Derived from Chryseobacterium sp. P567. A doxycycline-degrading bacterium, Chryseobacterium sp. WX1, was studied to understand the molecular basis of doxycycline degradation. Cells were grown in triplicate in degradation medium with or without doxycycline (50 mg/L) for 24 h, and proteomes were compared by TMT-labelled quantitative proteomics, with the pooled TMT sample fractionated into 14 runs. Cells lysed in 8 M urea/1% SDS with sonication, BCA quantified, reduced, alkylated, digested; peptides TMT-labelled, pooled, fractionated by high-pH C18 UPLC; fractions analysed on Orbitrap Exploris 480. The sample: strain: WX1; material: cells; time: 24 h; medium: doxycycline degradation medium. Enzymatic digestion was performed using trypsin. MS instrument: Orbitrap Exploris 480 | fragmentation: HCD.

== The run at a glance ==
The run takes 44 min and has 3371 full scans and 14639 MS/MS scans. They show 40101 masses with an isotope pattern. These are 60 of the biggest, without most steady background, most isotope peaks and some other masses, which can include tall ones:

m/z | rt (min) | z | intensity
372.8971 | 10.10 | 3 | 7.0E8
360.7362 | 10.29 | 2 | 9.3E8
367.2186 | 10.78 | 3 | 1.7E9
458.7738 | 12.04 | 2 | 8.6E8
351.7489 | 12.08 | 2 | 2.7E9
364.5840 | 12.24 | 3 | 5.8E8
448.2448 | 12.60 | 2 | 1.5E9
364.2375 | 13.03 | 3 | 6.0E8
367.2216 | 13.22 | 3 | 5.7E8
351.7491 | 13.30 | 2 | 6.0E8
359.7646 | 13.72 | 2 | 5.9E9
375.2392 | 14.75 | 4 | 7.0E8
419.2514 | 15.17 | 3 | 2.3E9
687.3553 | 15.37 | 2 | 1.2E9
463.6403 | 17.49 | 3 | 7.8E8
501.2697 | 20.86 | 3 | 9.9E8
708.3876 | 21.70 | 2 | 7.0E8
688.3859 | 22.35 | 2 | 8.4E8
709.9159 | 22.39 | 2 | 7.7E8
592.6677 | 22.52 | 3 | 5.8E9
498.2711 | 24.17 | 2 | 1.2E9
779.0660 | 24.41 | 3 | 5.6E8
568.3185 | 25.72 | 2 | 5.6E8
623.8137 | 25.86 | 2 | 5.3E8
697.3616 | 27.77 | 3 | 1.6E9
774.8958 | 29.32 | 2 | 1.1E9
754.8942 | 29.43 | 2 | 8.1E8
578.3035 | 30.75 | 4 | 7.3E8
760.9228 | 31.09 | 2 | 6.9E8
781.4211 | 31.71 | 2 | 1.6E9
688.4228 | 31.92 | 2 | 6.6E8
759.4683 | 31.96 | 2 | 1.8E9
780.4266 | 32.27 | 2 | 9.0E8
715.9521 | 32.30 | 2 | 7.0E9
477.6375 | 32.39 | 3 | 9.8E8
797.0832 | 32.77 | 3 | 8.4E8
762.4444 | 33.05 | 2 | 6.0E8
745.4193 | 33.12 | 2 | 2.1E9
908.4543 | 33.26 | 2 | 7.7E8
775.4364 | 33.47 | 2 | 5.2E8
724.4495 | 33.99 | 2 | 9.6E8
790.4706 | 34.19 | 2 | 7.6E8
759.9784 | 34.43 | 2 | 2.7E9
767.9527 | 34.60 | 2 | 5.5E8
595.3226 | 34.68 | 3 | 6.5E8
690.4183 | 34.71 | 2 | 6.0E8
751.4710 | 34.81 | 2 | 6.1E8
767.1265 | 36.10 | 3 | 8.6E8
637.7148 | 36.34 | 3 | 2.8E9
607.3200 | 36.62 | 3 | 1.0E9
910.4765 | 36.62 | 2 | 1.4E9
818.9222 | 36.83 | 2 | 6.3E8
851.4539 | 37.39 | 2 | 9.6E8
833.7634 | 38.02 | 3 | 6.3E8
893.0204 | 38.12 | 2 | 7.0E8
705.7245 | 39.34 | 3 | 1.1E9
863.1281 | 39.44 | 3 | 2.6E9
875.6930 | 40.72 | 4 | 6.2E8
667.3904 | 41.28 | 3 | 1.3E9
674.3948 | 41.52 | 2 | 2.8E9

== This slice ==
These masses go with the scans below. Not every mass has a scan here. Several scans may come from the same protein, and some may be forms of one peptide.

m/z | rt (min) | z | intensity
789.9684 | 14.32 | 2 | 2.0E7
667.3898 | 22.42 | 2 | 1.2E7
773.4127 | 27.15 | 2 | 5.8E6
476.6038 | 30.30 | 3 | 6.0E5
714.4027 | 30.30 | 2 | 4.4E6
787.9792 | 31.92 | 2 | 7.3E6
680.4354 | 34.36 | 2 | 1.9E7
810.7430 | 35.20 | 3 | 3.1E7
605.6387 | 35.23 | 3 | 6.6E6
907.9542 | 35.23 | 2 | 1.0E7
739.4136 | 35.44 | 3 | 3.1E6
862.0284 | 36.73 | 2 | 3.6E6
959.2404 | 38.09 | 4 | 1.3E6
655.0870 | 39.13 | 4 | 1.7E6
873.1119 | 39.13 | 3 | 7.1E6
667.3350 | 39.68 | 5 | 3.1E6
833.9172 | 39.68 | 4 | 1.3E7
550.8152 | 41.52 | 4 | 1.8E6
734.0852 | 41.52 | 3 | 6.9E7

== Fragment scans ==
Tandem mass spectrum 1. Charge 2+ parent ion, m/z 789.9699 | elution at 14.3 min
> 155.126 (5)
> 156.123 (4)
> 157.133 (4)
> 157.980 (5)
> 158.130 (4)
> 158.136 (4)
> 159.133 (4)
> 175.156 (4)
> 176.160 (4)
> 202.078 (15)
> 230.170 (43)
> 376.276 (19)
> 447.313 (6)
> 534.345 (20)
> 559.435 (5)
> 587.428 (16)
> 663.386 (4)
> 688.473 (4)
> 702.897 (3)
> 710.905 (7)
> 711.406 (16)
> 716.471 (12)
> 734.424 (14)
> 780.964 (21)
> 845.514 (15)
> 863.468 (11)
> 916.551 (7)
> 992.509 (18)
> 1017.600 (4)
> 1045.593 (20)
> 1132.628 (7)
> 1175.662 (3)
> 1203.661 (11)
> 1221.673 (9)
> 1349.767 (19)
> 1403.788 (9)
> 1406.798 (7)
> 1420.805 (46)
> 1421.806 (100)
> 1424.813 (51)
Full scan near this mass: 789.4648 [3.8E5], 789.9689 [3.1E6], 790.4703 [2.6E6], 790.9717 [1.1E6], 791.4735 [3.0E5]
What each peak is: y1 +K[TMT6plex] at 376.276, y2 +A at 447.313, y3 +S at 534.345, y4 +E at 663.386, y5 +A at 734.424, y6 +E at 863.468, y7 +E at 992.509, b1 +[TMT6plex]-K[TMT6plex] at 587.428, b2 +E at 716.471, b3 +E at 845.514, b4 +A at 916.551, b5 +E at 1045.593, b6 +S at 1132.628, b7 +A at 1203.661, a1 at 559.435, a2 at 688.473, a5 at 1017.600, a7 at 1175.662, parent-H2O++ at 780.964, whole tag at 230.170
Peptide matches:
#1 [TMT6plex]-K[TMT6plex]EEAESAK[TMT6plex] (confidence 0.99)

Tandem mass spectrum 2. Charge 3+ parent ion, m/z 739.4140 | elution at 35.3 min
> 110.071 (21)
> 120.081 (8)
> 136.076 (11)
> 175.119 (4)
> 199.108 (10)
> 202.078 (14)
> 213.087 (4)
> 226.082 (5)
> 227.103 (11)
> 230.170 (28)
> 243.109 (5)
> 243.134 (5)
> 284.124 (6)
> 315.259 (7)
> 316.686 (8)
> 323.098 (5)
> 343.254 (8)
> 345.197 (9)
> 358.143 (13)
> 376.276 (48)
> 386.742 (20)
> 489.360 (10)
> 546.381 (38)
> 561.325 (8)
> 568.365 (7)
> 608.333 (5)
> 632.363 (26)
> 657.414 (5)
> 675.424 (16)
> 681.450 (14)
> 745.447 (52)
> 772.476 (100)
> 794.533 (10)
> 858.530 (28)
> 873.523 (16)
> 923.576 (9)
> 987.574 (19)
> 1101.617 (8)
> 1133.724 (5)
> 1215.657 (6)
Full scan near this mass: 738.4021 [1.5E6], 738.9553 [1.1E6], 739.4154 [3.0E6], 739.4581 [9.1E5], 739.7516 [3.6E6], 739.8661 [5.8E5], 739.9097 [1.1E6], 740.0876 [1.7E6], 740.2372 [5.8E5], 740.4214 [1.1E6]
What each peak is: y1 +K[TMT6plex] at 376.276, y2 +I at 489.360, y3 +G at 546.381, y4 +E at 675.424, y5 +P at 772.476, y5++ at 386.742, y6 +T at 873.523, b1 +[TMT6plex]-I at 343.254, b3 +M[Oxidation]A at 561.325, b4 +A at 632.363, b5 +L at 745.447, b6 +L at 858.530, b7 +E at 987.574, b8 +N at 1101.617, b9 +N at 1215.657, y4-H2O at 657.414, b4-CH4SO at 568.365, b5-CH4SO at 681.450, b6-CH4SO at 794.533, b7-CH4SO at 923.576, a1 at 315.259, int. TP at 199.108, int. PE at 227.103, int. NQ at 243.109, int. LE at 243.134, int. PEG at 284.124, whole tag at 230.170
Peptide matches:
#1 [TMT6plex]-IM[Oxidation]AALLENNQTPEGIK[TMT6plex] (confidence 0.99)

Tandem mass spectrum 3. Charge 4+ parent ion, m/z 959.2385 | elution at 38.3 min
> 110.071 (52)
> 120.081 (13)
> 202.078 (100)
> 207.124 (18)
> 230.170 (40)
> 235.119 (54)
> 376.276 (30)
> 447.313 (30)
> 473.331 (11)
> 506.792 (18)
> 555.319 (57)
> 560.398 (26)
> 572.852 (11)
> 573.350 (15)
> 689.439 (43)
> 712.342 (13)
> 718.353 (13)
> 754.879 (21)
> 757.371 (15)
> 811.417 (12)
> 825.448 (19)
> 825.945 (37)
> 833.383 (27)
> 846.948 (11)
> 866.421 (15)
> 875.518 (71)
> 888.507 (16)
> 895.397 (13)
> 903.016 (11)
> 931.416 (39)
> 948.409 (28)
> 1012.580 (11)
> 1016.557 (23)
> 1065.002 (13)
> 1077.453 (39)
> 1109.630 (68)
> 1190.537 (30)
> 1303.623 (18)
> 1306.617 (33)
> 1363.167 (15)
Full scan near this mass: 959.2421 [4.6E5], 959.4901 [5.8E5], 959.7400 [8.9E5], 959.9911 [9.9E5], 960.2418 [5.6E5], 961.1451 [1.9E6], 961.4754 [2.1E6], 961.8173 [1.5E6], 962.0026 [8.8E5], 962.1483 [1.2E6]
What each peak is: y1 +K[TMT6plex] at 376.276, y2 +A at 447.313, y3 +L at 560.398, y4 +E at 689.439, y5 +W at 875.518, y6 +H at 1012.580, y6++ at 506.792, y7 +P at 1109.630, y7++ at 555.319, y17++ at 1016.557, b6 at 718.353, b7 +D at 833.383, b8 +N[Deamidated] at 948.409, b9 +E at 1077.453, b10 +I at 1190.537, b11 +I at 1303.623, b24++ at 1306.617, b25++ +I at 1363.167, int. HP-CO at 207.124, int. HP at 235.119, Imm-H at 110.071, Imm-F at 120.081, whole tag at 230.170
Peptide matches:
#1 [TMT6plex]-SGASADDN[Deamidated]EIIFQSHPVEGLGEGAIPHWELAK[TMT6plex] (confidence 0.90)

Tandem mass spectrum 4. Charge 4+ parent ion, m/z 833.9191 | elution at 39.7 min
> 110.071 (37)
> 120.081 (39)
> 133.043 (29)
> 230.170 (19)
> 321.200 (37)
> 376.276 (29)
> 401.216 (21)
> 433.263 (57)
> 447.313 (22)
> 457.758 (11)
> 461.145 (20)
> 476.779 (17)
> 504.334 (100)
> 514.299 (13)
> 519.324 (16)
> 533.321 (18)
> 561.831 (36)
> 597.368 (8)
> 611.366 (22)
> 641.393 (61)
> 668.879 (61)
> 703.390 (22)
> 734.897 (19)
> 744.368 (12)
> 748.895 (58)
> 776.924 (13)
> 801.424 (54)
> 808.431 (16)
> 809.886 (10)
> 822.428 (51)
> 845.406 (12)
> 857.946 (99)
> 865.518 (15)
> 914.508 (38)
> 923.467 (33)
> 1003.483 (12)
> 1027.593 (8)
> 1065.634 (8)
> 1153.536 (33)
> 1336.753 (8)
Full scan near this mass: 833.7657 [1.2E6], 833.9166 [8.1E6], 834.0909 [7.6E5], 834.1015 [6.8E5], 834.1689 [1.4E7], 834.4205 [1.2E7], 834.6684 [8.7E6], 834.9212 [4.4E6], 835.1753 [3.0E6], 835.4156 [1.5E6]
What each peak is: y1 +K[TMT6plex] at 376.276, y2 +A at 447.313, y3 +G at 504.334, y4 +H at 641.393, y4++ at 321.200, y5 +C[Carbamidomethyl] at 801.424, y5++ at 401.216, y6 +L at 914.508, y6++ at 457.758, y7 +I at 1027.593, y7++ at 514.299, y11++ at 744.368, y12++ +M at 809.886, y13++ +A at 845.406, b3 +[TMT6plex]-K[TMT6plex]YD at 865.518, b3++ at 433.263, b4++ +S at 476.779, b5 +I at 1065.634, b5++ at 533.321, b6++ +G at 561.831, b7++ +V at 611.366, b8 +D at 1336.753, b8++ at 668.879, b9++ +C[Carbamidomethyl] at 748.895, b10++ +F at 822.428, b11++ +A at 857.946, b12++ +M at 923.467, b13++ +C[Carbamidomethyl] at 1003.483, b16++ +AND at 1153.536, int. C[Carbamidomethyl]AND at 461.145, Imm-H at 110.071, Imm-F at 120.081, Imm-C(cam) at 133.043, whole tag at 230.170
Peptide matches:
#1 [TMT6plex]-K[TMT6plex]YDSIGVDC[Carbamidomethyl]FAMC[Carbamidomethyl]ANDILC[Carbamidomethyl]HGAK[TMT6plex] (confidence 0.99)

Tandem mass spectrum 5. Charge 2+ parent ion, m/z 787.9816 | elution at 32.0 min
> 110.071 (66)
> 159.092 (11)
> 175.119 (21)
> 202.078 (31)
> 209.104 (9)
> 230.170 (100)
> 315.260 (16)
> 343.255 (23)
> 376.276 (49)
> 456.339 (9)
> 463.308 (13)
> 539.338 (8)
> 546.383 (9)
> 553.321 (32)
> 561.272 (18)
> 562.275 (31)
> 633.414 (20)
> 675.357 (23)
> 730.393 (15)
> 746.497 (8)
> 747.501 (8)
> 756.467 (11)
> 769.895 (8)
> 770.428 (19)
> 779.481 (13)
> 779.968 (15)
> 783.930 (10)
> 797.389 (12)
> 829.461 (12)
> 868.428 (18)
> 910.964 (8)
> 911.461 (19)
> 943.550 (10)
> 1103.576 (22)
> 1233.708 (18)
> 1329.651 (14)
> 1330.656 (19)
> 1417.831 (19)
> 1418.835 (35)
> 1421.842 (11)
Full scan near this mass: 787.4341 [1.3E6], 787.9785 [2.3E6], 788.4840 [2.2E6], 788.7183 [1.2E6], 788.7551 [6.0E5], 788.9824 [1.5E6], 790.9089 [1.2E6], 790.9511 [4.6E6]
What each peak is: y1 +K[TMT6plex] at 376.276, y2 +S at 463.308, y4 +GL at 633.414, y5 +I at 746.497, b1 +[TMT6plex]-I at 343.255, b5 at 730.393, b6 +V at 829.461, a1 at 315.260, whole tag at 230.170
Peptide matches:
#1 [TMT6plex]-ISNGEVIGLSK[TMT6plex] (confidence 0.99)

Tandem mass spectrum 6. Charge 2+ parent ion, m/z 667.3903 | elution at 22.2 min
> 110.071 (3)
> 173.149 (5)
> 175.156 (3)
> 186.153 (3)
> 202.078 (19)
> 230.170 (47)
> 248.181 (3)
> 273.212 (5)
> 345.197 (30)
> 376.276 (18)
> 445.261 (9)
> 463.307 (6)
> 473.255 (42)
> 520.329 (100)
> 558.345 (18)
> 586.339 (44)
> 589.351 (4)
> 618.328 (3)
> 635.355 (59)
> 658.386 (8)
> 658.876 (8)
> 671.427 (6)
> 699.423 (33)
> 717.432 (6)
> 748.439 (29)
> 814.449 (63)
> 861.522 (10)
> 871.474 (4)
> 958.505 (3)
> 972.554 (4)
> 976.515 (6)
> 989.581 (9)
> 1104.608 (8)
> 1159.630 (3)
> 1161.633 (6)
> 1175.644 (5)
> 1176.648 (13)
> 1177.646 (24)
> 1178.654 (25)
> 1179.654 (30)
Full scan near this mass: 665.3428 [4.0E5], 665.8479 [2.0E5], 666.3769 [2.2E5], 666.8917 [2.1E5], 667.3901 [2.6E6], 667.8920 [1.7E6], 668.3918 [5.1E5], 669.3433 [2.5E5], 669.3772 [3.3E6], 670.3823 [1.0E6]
What each peak is: y1 +K[TMT6plex] at 376.276, y2 +S at 463.307, y3 +G at 520.329, y4 +D at 635.355, y5 +I at 748.439, y6 +I at 861.522, y7 +Q at 989.581, b1 +[TMT6plex]-D at 345.197, b2 +Q at 473.255, b3 +I at 586.339, b4 +I at 699.423, b5 +D at 814.449, b6 +G at 871.474, b7 +S at 958.505, y4-NH3 at 618.328, y7-NH3 at 972.554, a2 at 445.261, a3 at 558.345, a4 at 671.427, parent-H2O++ at 658.386, parent-NH3++ at 658.876, whole tag at 230.170
Peptide matches:
#1 [TMT6plex]-DQIIDGSK[TMT6plex] (confidence 0.99)

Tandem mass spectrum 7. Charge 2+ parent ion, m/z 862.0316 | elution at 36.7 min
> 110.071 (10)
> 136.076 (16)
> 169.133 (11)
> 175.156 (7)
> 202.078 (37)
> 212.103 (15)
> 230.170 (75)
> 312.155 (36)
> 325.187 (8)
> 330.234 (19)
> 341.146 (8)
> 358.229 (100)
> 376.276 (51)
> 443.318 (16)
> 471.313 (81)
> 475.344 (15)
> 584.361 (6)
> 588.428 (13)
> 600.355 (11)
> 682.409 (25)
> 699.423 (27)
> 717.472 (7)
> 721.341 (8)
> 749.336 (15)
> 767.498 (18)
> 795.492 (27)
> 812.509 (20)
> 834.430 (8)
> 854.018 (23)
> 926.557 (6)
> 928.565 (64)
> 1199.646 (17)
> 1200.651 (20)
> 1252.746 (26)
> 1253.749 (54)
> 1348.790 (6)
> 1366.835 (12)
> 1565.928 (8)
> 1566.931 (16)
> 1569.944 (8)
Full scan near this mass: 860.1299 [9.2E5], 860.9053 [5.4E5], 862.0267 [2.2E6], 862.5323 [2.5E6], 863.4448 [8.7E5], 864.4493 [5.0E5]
What each peak is: y1 +K[TMT6plex] at 376.276, y2 +V at 475.344, y3 +L at 588.428, y4 +E at 717.472, y6 +PN at 928.565, y9 +PNI at 1252.746, b1 +[TMT6plex]-Q at 358.229, b2 +L at 471.313, b4 +PN at 682.409, b5 +I at 795.492, a1 at 330.234, a2 at 443.318, a5 at 767.498, int. PN at 212.103, int. LPN at 325.187, int. PNE at 341.146, whole tag at 230.170
Peptide matches:
#1 [TMT6plex]-QLPNIPNELVK[TMT6plex] (confidence 0.99)

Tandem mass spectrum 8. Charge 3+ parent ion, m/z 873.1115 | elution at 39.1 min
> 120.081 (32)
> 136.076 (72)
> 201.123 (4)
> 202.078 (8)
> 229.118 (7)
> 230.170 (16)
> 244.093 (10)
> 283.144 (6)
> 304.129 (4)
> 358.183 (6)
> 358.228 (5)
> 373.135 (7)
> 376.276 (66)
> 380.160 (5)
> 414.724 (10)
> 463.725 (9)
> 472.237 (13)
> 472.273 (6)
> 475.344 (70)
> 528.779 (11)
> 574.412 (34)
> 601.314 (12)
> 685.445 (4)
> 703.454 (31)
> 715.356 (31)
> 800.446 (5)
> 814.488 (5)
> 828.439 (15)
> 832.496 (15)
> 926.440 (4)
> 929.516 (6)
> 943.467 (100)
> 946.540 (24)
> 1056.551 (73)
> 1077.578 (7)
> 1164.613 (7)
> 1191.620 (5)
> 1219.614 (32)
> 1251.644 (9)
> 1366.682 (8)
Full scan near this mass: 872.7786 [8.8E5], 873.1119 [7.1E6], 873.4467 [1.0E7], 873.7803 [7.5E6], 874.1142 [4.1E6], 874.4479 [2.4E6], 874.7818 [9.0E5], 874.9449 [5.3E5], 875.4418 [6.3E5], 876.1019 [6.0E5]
What each peak is: y1 +K[TMT6plex] at 376.276, y2 +V at 475.344, y3 +V at 574.412, y4 +E at 703.454, y5 +E at 832.496, y6 +N at 946.540, y7 +M at 1077.578, y8 +S at 1164.613, y9 +S at 1251.644, b1 +[TMT6plex]-Q at 358.228, b2 +N at 472.273, b3 +E at 601.314, b4 +N at 715.356, b5 +I at 828.439, b6 +D at 943.467, b7 +L at 1056.551, b8 +Y at 1219.614, b9 +F at 1366.682, y4-H2O at 685.445, y5-H2O at 814.488, y6-NH3 at 929.516, b6-NH3 at 926.440, a5 at 800.446, a8 at 1191.620, int. ID-CO at 201.123, int. ID at 229.118, int. NE at 244.093, int. NEE at 373.135, Imm-F at 120.081, Imm-Y at 136.076, whole tag at 230.170
Peptide matches:
#1 [TMT6plex]-QNENIDLYFSSMNEEVVK[TMT6plex] (confidence 0.99)

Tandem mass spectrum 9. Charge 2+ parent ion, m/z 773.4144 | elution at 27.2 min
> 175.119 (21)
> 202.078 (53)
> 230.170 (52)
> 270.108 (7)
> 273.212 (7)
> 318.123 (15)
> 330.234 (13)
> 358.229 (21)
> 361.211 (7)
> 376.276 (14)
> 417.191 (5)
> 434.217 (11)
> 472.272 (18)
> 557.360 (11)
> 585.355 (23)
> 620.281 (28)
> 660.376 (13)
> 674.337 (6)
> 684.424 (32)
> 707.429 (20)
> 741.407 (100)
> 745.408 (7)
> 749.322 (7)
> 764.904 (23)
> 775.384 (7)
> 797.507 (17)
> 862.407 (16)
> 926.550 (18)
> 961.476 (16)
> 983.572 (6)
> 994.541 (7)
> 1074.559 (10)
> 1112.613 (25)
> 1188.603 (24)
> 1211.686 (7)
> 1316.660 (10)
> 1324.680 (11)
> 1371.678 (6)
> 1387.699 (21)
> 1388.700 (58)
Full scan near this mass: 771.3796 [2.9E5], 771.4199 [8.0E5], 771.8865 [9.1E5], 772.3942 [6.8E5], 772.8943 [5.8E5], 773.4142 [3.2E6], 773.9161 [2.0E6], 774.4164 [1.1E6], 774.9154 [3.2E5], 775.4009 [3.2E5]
What each peak is: y1 +R at 175.119, y3 +VC[Carbamidomethyl] at 434.217, y5 +GE at 620.281, y6 +E at 749.322, y7 +L at 862.407, y8 +V at 961.476, y9 +L at 1074.559, y10 +N at 1188.603, b1 +[TMT6plex]-Q at 358.229, b2 +N at 472.272, b3 +L at 585.355, b4 +V at 684.424, b5 +L at 797.507, b6 +E at 926.550, b7 +G at 983.572, b8 +E at 1112.613, b9 +V at 1211.686, y2-NH3 at 318.123, y3-NH3 at 417.191, a1 at 330.234, a3 at 557.360, parent-NH3++ at 764.904, whole tag at 230.170
Peptide matches:
#1 [TMT6plex]-QNLVLEGEVC[Carbamidomethyl]R (confidence 0.99)

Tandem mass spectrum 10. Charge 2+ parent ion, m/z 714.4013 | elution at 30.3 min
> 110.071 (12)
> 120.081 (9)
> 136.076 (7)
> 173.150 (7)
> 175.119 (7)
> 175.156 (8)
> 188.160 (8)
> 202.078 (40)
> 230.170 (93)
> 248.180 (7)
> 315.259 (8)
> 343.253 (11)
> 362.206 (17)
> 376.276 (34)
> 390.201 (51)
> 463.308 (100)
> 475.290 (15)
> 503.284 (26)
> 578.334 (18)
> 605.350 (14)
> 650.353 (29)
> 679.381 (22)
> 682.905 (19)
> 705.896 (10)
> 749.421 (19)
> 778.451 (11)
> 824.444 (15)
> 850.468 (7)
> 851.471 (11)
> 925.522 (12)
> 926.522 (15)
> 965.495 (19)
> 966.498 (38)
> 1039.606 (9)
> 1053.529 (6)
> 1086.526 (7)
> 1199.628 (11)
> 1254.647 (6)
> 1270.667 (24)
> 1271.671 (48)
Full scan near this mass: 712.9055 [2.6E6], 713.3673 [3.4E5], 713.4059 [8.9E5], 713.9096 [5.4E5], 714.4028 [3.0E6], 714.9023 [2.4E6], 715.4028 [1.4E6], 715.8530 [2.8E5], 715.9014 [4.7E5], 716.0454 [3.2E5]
What each peak is: y1 +K[TMT6plex] at 376.276, y2 +S at 463.308, y3 +N[Deamidated] at 578.334, y4 +T at 679.381, y5 +V at 778.451, y6 +F at 925.522, b1 +[TMT6plex]-C[Carbamidomethyl] at 390.201, b2 +I at 503.284, b3 +F at 650.353, b4 +V at 749.421, b5 +T at 850.468, b6 +N[Deamidated] at 965.495, a1 at 362.206, a2 at 475.290, Imm-F at 120.081, whole tag at 230.170
Peptide matches:
#1 [TMT6plex]-C[Carbamidomethyl]IFVTN[Deamidated]SK[TMT6plex] (confidence 0.99)

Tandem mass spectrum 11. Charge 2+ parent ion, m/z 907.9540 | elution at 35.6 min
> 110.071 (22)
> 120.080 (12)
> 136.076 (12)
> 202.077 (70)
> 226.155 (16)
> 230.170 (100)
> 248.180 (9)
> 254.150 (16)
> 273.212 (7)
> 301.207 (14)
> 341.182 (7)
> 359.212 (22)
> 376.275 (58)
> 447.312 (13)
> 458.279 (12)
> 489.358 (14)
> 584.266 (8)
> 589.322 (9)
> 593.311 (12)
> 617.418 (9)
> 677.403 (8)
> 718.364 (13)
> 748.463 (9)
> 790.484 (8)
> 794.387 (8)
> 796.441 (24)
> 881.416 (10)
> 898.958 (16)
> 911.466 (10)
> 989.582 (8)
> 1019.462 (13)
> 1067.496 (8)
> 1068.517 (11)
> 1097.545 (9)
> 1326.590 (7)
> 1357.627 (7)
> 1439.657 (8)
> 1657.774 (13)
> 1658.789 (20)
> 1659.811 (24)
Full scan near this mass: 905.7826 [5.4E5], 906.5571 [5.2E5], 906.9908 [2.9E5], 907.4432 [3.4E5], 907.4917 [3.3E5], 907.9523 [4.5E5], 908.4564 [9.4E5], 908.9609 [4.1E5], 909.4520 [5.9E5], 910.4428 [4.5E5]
What each peak is: y1 +K[TMT6plex] at 376.275, y5 at 796.441, y6 +N[Deamidated] at 911.466, y7 +W at 1097.545, y9 +ME at 1357.627, b1 +[TMT6plex]-E at 359.212, b2 +V at 458.279, b3 +M at 589.322, b4 +E at 718.364, b6 +WN[Deamidated] at 1019.462, Imm-F at 120.080, whole tag at 230.170
Peptide matches:
#1 [TMT6plex]-EVMEWN[Deamidated]GSFEK[TMT6plex] (confidence 0.99)

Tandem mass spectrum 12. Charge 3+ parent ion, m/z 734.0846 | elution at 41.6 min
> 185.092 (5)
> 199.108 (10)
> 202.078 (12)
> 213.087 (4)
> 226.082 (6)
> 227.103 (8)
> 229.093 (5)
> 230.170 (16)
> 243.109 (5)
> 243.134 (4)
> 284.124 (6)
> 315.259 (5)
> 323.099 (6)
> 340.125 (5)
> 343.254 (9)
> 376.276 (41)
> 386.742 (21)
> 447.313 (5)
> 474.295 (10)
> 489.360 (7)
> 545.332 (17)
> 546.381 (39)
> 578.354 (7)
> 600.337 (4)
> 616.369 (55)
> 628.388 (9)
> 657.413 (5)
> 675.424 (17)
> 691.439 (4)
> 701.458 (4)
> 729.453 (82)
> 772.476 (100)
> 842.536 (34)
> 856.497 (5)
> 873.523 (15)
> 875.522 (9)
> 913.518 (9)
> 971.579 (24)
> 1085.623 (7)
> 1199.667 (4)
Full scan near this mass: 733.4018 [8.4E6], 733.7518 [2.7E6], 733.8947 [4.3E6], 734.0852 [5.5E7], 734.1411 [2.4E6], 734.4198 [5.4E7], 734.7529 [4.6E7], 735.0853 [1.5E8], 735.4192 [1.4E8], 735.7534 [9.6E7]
Relative to scan 2, the neutral mass is about 15.99 Da lighter. Recurring here: scan 2's b1, y1, y2, y3, y4, y5, y5++ and y6. Moved by the same mass: that scan's b3 to 545.332, b4 to 616.369, b5 to 729.453, b6 to 842.536, b7 to 971.579.
What each peak is: y1 +K[TMT6plex] at 376.276, y2 +I at 489.360, y3 +G at 546.381, y4 +E at 675.424, y5 +P at 772.476, y5++ at 386.742, y6 +T at 873.523, b1 +[TMT6plex]-I at 343.254, b2 +M at 474.295, b3 +A at 545.332, b4 +A at 616.369, b5 +L at 729.453, b6 +L at 842.536, b7 +E at 971.579, b8 +N at 1085.623, b9 +N at 1199.667, y4-H2O at 657.413, y6-NH3 at 856.497, a1 at 315.259, a5 at 701.458, int. TP at 199.108, int. PE at 227.103, int. NN at 229.093, int. NQ at 243.109, int. LE at 243.134, int. PEG at 284.124, whole tag at 230.170
Peptide matches:
#1 [TMT6plex]-IMAALLENNQTPEGIK[TMT6plex] (confidence 0.99)

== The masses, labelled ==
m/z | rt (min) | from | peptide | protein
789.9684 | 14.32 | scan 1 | [TMT6plex]-K[TMT6plex]EEAESAK[TMT6plex] | Serine--tRNA ligase (A0A411DP65)
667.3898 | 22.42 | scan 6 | [TMT6plex]-DQIIDGSK[TMT6plex] | purM
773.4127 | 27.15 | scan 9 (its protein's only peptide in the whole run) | [TMT6plex]-QNLVLEGEVC[Carbamidomethyl]R | Crp/Fnr family transcriptional regulator (A0A411DQ91) (rests on one peptide)
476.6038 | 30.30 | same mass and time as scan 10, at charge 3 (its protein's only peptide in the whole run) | [TMT6plex]-C[Carbamidomethyl]IFVTN[Deamidated]SK[TMT6plex] | Cystathionine beta-synthase (A0A0N0ZVR1) (rests on one peptide)
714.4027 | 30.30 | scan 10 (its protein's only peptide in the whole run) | [TMT6plex]-C[Carbamidomethyl]IFVTN[Deamidated]SK[TMT6plex] | Cystathionine beta-synthase (A0A0N0ZVR1) (rests on one peptide)
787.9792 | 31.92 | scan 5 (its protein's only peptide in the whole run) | [TMT6plex]-ISNGEVIGLSK[TMT6plex] | folE (rests on one peptide)
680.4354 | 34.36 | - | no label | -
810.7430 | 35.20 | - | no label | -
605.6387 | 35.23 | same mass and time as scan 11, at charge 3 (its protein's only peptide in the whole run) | [TMT6plex]-EVMEWN[Deamidated]GSFEK[TMT6plex] | SRPBCC domain-containing protein (A0A411DM67) (rests on one peptide)
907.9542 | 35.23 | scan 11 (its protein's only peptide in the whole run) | [TMT6plex]-EVMEWN[Deamidated]GSFEK[TMT6plex] | SRPBCC domain-containing protein (A0A411DM67) (rests on one peptide)
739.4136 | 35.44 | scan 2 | [TMT6plex]-IM[Oxidation]AALLENNQTPEGIK[TMT6plex] | Serine--tRNA ligase (A0A411DP65)
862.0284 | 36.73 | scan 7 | [TMT6plex]-QLPNIPNELVK[TMT6plex] | Serine--tRNA ligase (A0A411DP65)
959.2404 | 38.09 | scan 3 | [TMT6plex]-SGASADDN[Deamidated]EIIFQSHPVEGLGEGAIPHWELAK[TMT6plex] | Serine--tRNA ligase (A0A411DP65)
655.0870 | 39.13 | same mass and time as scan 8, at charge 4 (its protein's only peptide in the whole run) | [TMT6plex]-QNENIDLYFSSMNEEVVK[TMT6plex] | Cytidine deaminase (A0A1Z3W3S5) (rests on one peptide)
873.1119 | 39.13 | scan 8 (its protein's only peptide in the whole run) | [TMT6plex]-QNENIDLYFSSMNEEVVK[TMT6plex] | Cytidine deaminase (A0A1Z3W3S5) (rests on one peptide)
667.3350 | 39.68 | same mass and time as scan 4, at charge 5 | [TMT6plex]-K[TMT6plex]YDSIGVDC[Carbamidomethyl]FAMC[Carbamidomethyl]ANDILC[Carbamidomethyl]HGAK[TMT6plex] | purM
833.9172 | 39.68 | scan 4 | [TMT6plex]-K[TMT6plex]YDSIGVDC[Carbamidomethyl]FAMC[Carbamidomethyl]ANDILC[Carbamidomethyl]HGAK[TMT6plex] | purM
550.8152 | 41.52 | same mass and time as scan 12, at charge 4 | [TMT6plex]-IMAALLENNQTPEGIK[TMT6plex] | Serine--tRNA ligase (A0A411DP65)
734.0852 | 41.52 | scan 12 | [TMT6plex]-IMAALLENNQTPEGIK[TMT6plex] | Serine--tRNA ligase (A0A411DP65)

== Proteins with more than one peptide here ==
- Scans 1, 2, 3, 7 and 12: 4 peptides of Serine--tRNA ligase (EU348_13285, A0A411DP65, Chryseobacterium indologenes). These scans cover residues 69-76, 106-148 and 392-407 of its 422 residues.
- Scans 4 and 6: 2 peptides of Phosphoribosylformylglycinamidine cyclo-ligase (purM, A0AAJ1VJZ6, Chryseobacterium gambrini). These scans cover residues 74-96 and 162-169 of its 332 residues.